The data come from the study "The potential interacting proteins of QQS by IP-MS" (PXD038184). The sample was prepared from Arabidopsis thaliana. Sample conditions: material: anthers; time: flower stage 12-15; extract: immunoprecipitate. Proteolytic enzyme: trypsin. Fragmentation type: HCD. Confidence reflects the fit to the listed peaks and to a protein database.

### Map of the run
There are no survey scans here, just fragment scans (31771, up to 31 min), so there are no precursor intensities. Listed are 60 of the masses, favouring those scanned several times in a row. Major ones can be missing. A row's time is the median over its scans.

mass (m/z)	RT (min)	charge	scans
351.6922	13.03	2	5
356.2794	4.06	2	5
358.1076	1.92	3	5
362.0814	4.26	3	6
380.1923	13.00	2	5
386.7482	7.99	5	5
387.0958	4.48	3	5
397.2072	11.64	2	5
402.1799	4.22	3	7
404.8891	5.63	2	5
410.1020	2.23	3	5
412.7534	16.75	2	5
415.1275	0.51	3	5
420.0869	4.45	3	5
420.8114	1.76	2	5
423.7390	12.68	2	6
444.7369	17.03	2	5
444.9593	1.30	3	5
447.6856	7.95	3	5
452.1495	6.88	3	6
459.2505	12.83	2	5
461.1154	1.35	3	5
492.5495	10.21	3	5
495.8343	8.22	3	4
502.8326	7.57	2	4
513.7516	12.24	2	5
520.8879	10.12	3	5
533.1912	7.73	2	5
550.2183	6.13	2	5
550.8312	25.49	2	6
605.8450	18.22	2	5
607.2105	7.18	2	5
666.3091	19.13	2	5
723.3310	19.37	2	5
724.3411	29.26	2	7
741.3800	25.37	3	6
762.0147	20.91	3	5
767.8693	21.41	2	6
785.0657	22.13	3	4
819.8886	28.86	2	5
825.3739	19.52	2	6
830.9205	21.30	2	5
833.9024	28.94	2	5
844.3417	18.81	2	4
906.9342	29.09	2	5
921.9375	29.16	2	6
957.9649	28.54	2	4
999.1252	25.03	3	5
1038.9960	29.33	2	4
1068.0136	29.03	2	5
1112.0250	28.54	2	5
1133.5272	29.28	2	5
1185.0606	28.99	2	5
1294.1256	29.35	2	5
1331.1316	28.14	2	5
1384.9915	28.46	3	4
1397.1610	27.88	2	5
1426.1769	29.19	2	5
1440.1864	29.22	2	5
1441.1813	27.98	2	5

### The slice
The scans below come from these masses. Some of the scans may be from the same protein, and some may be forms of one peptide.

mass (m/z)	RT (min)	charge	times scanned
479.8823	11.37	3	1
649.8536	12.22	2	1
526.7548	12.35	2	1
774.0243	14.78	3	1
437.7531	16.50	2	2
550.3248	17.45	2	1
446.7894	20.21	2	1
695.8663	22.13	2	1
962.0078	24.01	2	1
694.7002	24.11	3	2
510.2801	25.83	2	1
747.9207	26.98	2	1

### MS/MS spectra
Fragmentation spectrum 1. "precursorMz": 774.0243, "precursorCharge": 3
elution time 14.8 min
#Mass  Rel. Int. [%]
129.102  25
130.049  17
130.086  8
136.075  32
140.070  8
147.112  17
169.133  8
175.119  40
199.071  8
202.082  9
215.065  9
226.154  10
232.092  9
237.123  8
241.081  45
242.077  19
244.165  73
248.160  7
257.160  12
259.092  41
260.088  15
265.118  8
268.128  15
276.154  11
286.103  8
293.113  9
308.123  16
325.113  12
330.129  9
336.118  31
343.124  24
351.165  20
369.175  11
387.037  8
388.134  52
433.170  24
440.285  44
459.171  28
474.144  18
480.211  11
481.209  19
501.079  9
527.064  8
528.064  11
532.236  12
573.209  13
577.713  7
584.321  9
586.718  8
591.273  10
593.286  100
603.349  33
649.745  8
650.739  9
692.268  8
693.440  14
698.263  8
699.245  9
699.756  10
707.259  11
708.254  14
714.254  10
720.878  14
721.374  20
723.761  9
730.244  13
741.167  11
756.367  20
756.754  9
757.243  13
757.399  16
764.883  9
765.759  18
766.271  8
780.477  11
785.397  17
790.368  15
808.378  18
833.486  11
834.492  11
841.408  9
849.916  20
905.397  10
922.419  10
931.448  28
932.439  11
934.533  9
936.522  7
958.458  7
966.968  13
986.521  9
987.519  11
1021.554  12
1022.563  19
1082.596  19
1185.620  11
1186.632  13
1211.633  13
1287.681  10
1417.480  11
Marked peaks: y1 = 147.11, y2 = 244.17, y4 = 440.29, y6 = 693.44, y7 = 780.48, y10 = 1082.60, y11 = 1211.63, y13^2+ = 720.88, y14^2+ = 785.40, y15^2+ = 849.92, y16^2+ = 931.45, y17^2+ = 966.97, b1 = 130.05, b2 = 259.09, b3 = 388.13, b4 = 459.17, y1-H2O = 129.10, y1-NH3 = 130.09, y2-H2O = 226.15, y15-NH3^2+ = 841.41, y17-NH3^2+ = 958.46, b2-H2O = 241.08, int(EEA) = 330.13, Imm-Y = 136.08, y13^2+ isotope = 721.37
Proposed sequence: [+42.0106]-SEEAYEETQESSQSPRPVPK
Est. probability: 99%
Source protein: Soluble inorganic pyrophosphatase 3 (PPA3, O82793)

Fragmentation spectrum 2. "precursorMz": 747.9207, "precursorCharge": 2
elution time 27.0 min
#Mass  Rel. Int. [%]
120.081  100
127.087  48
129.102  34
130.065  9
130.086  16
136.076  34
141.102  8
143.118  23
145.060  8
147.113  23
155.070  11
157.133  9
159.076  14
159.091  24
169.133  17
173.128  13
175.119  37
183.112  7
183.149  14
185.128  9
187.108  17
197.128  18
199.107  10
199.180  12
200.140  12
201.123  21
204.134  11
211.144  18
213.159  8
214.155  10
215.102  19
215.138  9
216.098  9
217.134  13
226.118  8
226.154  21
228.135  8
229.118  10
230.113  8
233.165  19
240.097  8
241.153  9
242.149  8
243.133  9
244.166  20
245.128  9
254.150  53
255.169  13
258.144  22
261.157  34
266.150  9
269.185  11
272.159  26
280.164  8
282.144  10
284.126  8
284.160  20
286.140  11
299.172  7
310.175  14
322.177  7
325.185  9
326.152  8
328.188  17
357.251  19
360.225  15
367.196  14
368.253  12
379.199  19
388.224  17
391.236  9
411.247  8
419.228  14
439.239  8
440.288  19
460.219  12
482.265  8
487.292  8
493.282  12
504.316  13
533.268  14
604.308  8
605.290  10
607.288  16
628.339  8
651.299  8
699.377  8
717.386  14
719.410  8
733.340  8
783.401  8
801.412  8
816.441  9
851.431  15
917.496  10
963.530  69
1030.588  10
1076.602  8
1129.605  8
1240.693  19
Marked peaks: y1 = 147.11, y3 = 357.25, y4 = 504.32, y6 = 719.41, y8 = 963.53, y8^2+ = 482.27, y9 = 1076.60, b2 = 159.08, b3 = 272.16, b4 = 419.23, y1-H2O = 129.10, y1-NH3 = 130.09, y4-NH3 = 487.29, b3-H2O = 254.15, a3 = 244.17, a4 = 391.24, int(PFSQ) = 460.22, int(PFSQF) = 607.29, Imm-F = 120.08
Proposed sequence: GTLFIPFSQFPLK
Est. probability: 98%
Source protein: Very-long-chain aldehyde decarbonylase CER1 (CER1, F4HVY0)

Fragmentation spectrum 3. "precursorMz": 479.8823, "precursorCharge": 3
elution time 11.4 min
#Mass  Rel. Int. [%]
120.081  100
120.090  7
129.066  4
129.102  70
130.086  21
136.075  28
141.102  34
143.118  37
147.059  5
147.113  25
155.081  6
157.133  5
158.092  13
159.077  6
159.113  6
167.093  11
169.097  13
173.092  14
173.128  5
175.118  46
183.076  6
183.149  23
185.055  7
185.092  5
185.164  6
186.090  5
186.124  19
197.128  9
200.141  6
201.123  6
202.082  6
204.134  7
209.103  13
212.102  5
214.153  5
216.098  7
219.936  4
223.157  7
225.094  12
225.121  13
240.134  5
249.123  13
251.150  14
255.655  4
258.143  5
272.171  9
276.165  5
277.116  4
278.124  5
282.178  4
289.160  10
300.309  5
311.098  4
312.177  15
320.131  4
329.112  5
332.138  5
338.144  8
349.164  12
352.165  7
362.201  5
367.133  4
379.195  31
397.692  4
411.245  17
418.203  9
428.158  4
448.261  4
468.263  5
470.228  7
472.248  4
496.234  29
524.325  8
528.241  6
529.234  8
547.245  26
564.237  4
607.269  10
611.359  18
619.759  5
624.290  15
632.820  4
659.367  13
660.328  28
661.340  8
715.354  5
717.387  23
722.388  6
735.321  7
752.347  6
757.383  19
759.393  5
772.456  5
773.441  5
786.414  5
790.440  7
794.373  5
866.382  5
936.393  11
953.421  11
Marked peaks: y1 = 175.12, y2 = 349.16, y3 = 496.23, y4 = 624.29, y5 = 752.35, y6 = 866.38, y7 = 953.42, b2 = 277.12, y1-NH3 = 158.09, y2-NH3 = 332.14, y4-NH3 = 607.27, y5-NH3 = 735.32, y7-NH3 = 936.39, a2 = 249.12, int(EAH) = 338.14, Imm-F = 120.08
Proposed sequence: FEAHSNQQFC[+71.0371]R
Est. probability: 75%
Alternatives: something unlisted (25%)
Source protein: 26S proteasome non-ATPase regulatory subunit 3 homolog A (RPN3A, Q9LNU4) (or a close relative), if the peptide is right

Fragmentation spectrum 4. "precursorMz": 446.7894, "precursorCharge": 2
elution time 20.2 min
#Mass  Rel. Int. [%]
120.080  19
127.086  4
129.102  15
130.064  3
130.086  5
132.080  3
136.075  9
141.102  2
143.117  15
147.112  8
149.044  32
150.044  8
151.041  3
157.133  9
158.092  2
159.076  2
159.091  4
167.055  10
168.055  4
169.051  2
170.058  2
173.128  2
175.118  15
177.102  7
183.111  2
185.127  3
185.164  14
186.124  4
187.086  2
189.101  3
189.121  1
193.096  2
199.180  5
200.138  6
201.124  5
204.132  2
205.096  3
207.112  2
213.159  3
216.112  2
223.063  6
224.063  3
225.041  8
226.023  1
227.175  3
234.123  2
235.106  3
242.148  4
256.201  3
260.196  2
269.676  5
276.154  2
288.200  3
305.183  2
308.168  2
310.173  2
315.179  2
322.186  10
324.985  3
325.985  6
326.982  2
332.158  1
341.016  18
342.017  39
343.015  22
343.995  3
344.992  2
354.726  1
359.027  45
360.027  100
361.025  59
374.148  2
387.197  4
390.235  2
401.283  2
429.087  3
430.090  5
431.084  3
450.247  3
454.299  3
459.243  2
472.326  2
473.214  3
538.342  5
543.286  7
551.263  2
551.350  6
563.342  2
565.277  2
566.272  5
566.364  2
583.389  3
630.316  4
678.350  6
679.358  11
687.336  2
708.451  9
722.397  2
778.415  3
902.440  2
Marked peaks: y1 = 175.12, y2 = 288.20, y3 = 401.28, y4 = 538.34, y4^2+ = 269.68, y6 = 708.45, y6^2+ = 354.73, b2 = 185.13, b3 = 242.15, y1-NH3 = 158.09, a2 = 157.13
Proposed sequence: ALGLHLLR
Est. probability: 90%
Source protein: Arginine--tRNA ligase, chloroplastic/mitochondrial (EMB1027, O23247)

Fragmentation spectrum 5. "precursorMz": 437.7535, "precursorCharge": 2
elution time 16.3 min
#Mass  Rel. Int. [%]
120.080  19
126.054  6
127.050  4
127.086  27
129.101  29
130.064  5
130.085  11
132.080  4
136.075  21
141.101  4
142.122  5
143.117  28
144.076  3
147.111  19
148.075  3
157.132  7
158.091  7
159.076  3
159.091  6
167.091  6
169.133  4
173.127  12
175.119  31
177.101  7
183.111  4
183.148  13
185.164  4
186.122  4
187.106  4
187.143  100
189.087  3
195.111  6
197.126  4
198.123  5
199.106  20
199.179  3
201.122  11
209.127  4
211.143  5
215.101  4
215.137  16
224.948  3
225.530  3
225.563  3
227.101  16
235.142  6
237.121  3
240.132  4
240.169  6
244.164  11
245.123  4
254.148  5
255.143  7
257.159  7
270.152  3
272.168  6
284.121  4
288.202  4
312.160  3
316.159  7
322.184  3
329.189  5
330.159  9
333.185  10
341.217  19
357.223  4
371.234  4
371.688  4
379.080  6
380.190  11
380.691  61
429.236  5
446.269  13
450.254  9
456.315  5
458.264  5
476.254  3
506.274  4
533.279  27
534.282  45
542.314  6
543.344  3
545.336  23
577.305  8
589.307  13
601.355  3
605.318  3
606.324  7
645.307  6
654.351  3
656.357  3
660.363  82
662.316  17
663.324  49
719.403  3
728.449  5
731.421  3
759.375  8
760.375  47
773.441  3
Marked peaks: y1 = 175.12, y3 = 333.19, y4 = 446.27, y5 = 545.34, y6 = 660.36, y7 = 773.44, b2 = 215.14, b5 = 542.31, y1-NH3 = 158.09, y2-NH3 = 245.12, y3-NH3 = 316.16, b2-H2O = 197.13, a2 = 187.14
Proposed sequence: TIDVIASR
Est. probability: 99%
Source protein: 26S proteasome non-ATPase regulatory subunit 3 homolog A (RPN3A, Q9LNU4)

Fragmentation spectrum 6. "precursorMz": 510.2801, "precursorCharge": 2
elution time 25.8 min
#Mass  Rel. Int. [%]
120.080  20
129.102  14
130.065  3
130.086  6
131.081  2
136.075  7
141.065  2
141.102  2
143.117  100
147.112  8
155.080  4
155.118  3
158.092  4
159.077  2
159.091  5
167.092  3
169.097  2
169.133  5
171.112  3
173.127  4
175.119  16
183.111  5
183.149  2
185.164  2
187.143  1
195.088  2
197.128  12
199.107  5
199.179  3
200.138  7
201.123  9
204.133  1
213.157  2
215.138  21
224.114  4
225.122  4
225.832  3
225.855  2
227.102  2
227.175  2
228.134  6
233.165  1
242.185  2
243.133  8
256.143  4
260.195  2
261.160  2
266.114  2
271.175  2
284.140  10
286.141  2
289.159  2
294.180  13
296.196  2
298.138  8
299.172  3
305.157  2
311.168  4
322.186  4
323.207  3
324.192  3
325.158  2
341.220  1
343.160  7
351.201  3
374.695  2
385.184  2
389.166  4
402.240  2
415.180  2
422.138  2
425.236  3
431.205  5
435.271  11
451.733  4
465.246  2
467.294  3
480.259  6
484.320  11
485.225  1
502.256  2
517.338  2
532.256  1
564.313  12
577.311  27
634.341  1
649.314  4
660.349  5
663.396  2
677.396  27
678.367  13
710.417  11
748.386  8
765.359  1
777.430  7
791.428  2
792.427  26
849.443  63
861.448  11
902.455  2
Marked peaks: y1 = 175.12, y2 = 322.19, y3 = 435.27, y4 = 564.31, y5 = 677.40, y6 = 792.43, y7 = 849.44, b1 = 171.11, b2 = 228.13, b3 = 343.16, y1-NH3 = 158.09, y2-NH3 = 305.16, a1 = 143.12, a2 = 200.14, int(LE-CO) = 215.14, int(LE-H2O) = 225.12, int(LF-CO) = 233.17, int(LE) = 243.13, int(LF) = 261.16, int(GDL) = 286.14, int(GDLE) = 415.18, Imm-F = 120.08
Proposed sequence: [+57.0215]-IGDLELFR
Est. probability: 85%
Alternatives: ELVTPWFK (10%)
Source protein: 26S proteasome non-ATPase regulatory subunit 3 homolog A (RPN3A, Q9LNU4)

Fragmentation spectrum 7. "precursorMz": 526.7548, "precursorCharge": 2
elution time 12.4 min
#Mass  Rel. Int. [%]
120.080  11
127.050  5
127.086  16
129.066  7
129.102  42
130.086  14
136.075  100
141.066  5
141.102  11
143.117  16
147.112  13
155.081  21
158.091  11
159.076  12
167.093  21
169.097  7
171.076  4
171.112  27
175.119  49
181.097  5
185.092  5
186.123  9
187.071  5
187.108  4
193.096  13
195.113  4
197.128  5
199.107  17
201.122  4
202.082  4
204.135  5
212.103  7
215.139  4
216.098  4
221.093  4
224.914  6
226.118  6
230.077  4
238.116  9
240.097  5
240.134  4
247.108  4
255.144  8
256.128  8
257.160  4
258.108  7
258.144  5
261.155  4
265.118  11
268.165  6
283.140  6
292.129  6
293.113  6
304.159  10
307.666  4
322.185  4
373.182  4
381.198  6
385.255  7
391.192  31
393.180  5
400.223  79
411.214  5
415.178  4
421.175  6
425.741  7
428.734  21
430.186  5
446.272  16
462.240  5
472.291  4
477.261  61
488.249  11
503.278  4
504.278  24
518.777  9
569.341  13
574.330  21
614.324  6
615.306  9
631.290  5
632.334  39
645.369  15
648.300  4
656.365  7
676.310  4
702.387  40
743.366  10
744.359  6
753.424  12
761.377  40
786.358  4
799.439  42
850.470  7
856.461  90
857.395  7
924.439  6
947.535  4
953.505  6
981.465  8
Marked peaks: y1 = 175.12, y2 = 304.16, y3 = 391.19, y4 = 504.28, y5 = 632.33, y6 = 761.38, y7 = 924.44, y8 = 981.47, b2 = 129.07, b3 = 292.13, b4 = 421.18, y1-NH3 = 158.09, y3-H2O = 373.18, y5-H2O = 614.32, y5-NH3 = 615.31, y5-H2O^2+ = 307.67, y6-H2O = 743.37, y6-NH3 = 744.36, Imm-Y = 136.08
Proposed sequence: AGYEQISER
Est. probability: 99%
Source protein: Aspartyl aminopeptidase-like protein (Q8LF32)

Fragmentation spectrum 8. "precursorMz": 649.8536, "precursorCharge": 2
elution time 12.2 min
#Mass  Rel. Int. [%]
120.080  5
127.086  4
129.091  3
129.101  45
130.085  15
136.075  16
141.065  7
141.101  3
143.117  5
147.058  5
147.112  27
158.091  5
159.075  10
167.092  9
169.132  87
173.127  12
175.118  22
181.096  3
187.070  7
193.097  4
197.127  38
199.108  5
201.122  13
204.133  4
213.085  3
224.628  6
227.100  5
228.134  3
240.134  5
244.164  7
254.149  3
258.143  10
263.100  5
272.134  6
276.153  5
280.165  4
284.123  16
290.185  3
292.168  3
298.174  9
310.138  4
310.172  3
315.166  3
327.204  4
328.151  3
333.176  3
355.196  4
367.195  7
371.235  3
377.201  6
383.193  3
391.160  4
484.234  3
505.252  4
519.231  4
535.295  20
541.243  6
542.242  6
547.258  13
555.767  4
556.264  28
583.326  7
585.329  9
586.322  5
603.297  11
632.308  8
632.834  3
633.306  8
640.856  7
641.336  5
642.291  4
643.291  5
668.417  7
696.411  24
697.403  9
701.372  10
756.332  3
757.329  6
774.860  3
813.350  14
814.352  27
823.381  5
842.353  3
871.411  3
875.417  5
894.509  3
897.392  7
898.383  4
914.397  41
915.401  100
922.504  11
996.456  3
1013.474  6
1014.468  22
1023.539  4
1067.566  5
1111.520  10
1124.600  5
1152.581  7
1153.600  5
Marked peaks: y1 = 147.11, y2 = 276.15, y3 = 377.20, y5 = 603.30, b4 = 583.33, b5 = 696.41, b7 = 922.50, y1-H2O = 129.10, y1-NH3 = 130.09, y2-H2O = 258.14, y9-H2O = 1067.57, a5 = 668.42, a7 = 894.51, p-NH3^2+ = 641.34
Proposed sequence: [+57.0215]-RLQQLPETEK
Est. probability: 25%
Alternatives: something unlisted (75%)
Source protein: Ribose-phosphate pyrophosphokinase 4 (PRS4, Q680A5), if the peptide is right

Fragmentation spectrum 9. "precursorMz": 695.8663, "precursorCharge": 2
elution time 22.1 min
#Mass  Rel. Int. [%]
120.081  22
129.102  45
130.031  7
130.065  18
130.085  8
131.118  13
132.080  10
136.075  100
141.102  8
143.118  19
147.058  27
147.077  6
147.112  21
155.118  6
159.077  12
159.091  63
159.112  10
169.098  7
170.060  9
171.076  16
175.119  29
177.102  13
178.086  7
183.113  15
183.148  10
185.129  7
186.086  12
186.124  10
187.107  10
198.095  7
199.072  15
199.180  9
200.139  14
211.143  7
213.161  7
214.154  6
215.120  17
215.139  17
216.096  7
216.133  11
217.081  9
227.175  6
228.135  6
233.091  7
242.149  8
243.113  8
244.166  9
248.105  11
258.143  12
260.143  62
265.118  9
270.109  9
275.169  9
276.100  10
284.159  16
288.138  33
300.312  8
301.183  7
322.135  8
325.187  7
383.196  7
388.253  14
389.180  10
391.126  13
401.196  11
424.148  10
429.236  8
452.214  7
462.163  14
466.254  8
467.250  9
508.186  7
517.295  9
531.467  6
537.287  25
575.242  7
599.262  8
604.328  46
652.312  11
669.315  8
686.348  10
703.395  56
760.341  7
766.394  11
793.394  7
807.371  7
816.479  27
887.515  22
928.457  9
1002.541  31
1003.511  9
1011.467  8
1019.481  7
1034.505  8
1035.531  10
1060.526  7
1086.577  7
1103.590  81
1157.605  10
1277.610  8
Marked peaks: y1 = 147.11, y2 = 275.17, y3 = 388.25, y4 = 517.30, y5 = 604.33, y6 = 703.40, y7 = 816.48, y8 = 887.52, y9 = 1002.54, y10 = 1103.59, b2 = 288.14, b3 = 389.18, b5 = 575.24, y1-H2O = 129.10, y1-NH3 = 130.09, y2-NH3 = 258.14, a2 = 260.14, int(C[+71.0371]TD) = 391.13, int(IVSE) = 429.24, int(C[+71.0371]TDA) = 462.16
Proposed sequence: IC[+71.0371]TDAIVSELQK
Est. probability: 75%
Alternatives: something unlisted (25%)
Source protein: Ribose-phosphate pyrophosphokinase 4 (PRS4, Q680A5), if the peptide is right

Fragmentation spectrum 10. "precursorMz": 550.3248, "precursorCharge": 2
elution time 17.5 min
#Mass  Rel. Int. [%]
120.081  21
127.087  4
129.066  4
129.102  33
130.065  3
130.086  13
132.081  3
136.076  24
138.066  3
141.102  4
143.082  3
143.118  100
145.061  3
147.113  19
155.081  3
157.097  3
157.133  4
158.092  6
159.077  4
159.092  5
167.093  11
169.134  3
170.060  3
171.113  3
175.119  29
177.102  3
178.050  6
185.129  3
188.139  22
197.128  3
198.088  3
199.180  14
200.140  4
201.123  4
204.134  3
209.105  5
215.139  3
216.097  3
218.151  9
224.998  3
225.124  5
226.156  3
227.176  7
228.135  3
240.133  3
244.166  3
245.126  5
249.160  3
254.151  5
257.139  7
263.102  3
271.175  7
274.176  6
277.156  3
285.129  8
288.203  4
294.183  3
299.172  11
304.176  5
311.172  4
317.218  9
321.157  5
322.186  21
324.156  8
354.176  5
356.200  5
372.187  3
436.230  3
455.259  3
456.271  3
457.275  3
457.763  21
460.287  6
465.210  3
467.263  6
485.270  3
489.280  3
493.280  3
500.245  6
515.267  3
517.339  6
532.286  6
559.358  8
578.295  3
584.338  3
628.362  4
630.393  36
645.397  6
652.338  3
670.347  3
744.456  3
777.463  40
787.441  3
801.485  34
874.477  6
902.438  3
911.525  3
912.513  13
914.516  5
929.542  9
Marked peaks: y1 = 147.11, y2 = 218.15, y3 = 317.22, y5 = 517.34, y6 = 645.40, y7 = 744.46, y8 = 801.49, y9 = 929.54, b1 = 171.11, b2 = 299.17, b4 = 455.26, b6 = 670.35, y1-H2O = 129.10, y1-NH3 = 130.09, y2-H2O = 200.14, y2-NH3 = 201.12, y6-NH3 = 628.36, y9-H2O = 911.53, y9-NH3 = 912.51, y9-H2O^2+ = 456.27, b6-H2O = 652.34, a1 = 143.12, a2 = 271.18, int(GVQS) = 372.19
Proposed sequence: [+57.0215]-IQGVQSIVAK
Est. probability: 90%
Source protein: Nuclear transport factor 2B (NTF2B, Q9C7F5)

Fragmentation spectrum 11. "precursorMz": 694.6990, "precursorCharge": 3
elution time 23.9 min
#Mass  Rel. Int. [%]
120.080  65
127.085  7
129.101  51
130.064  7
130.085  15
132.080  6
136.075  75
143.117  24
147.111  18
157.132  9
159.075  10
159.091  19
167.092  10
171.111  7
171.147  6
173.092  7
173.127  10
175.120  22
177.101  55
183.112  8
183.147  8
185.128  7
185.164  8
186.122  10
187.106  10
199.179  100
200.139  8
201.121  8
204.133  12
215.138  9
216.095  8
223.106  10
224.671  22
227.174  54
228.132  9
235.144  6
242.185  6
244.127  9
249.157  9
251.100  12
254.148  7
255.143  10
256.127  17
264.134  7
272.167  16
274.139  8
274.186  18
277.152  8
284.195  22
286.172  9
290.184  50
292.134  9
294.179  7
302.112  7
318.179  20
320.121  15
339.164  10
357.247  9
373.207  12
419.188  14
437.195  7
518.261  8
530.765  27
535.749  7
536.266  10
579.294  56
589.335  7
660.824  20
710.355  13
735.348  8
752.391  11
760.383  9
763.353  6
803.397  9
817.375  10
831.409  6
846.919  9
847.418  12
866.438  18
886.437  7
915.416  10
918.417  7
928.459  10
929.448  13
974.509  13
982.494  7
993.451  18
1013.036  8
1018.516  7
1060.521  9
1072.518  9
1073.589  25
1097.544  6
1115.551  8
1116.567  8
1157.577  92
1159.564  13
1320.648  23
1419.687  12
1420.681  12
Marked peaks: y1 = 175.12, y2 = 272.17, y5 = 589.34, y6 = 752.39, y7 = 866.44, y8 = 1060.52, y8^2+ = 530.77, y9 = 1157.58, y9^2+ = 579.29, y10 = 1320.65, y10^2+ = 660.82, y11 = 1419.69, y11^2+ = 710.36, y13^2+ = 803.40, y14^2+ = 846.92, y15^2+ = 928.46, b2 = 227.17, y2-NH3 = 255.14, a2 = 199.18, int(SSV-H2O) = 256.13, int(SSV) = 274.14, int(SVV) = 286.17, int(GFI) = 318.18, int(SSVV) = 373.21, Imm-F = 120.08, Imm-Y = 136.08, y14^2+ isotope = 847.42, y11 isotope = 1420.68
Proposed sequence: ILYSSVVYPH[+57.0215]NYGFIPR
Est. probability: 90%
Source protein: Soluble inorganic pyrophosphatase 3 (PPA3, O82793) (or a close relative)

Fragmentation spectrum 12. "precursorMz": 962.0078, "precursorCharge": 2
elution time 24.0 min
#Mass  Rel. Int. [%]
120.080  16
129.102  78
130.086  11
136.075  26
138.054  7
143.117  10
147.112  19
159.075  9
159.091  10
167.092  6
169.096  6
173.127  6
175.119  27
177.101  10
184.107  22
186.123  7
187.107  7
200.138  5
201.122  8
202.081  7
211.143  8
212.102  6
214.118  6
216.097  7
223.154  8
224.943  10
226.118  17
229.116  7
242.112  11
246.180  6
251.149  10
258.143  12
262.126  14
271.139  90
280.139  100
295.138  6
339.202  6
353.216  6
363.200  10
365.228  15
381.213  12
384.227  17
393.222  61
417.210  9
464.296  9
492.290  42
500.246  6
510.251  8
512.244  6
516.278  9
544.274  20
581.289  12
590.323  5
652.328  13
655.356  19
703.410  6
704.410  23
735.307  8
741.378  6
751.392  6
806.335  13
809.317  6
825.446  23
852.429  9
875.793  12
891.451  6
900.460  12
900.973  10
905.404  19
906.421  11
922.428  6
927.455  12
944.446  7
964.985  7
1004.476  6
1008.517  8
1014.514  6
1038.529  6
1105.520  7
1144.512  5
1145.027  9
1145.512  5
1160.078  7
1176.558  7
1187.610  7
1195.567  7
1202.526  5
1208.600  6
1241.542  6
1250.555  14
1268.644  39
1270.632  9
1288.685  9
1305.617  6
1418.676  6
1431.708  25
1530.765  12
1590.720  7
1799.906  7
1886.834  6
Marked peaks: y1 = 147.11, y4 = 510.25, y5 = 581.29, y6 = 652.33, y7 = 751.39, y12 = 1268.64, y13 = 1431.71, y14 = 1530.77, b3 = 280.14, b4 = 393.22, b5 = 492.29, b6 = 655.36, y1-H2O = 129.10, y1-NH3 = 130.09, b3-H2O = 262.13, a4 = 365.23, a5 = 464.30, int(GVT) = 258.14, int(PYGV) = 417.21, Imm-F = 120.08, Imm-Y = 136.08
Proposed sequence: AAHIVYPYGVTVAAFTDK
Est. probability: 99%
Source protein: hypothetical protein (AT9943_LOCUS3315, A0A7G2E0K4)

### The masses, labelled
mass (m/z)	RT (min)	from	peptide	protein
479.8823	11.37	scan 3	FEAHSNQQFC[+71.0371]R (uncertain)	RPN3A (or a close relative), if the peptide is right
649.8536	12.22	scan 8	[+57.0215]-RLQQLPETEK (only a guess)	PRS4, if the peptide is right
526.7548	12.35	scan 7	AGYEQISER	Aspartyl aminopeptidase-like protein (Q8LF32)
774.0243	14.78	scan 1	[+42.0106]-SEEAYEETQESSQSPRPVPK	PPA3
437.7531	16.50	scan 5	TIDVIASR	RPN3A
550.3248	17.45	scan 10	[+57.0215]-IQGVQSIVAK	NTF2B
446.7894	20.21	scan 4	ALGLHLLR	EMB1027
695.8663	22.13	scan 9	IC[+71.0371]TDAIVSELQK (uncertain)	PRS4, if the peptide is right
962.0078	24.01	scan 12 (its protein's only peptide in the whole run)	AAHIVYPYGVTVAAFTDK	hypothetical protein (A0A7G2E0K4) (rests on one peptide)
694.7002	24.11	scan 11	ILYSSVVYPH[+57.0215]NYGFIPR	PPA3 (or a close relative)
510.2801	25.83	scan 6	[+57.0215]-IGDLELFR	RPN3A
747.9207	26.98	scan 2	GTLFIPFSQFPLK	CER1

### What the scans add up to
- Scans 1 and 11: 2 peptides of Soluble inorganic pyrophosphatase 3 (PPA3, O82793). These scans cover residues 2-21 and 81-97 of its 216 residues. 1 of the peptides could also come from a close relative.
- Scans 5 and 6: 2 peptides of 26S proteasome non-ATPase regulatory subunit 3 homolog A (RPN3A, Q9LNU4). These scans cover residues 156-163 and 322-329 of its 488 residues. Scan 3 may belong here too.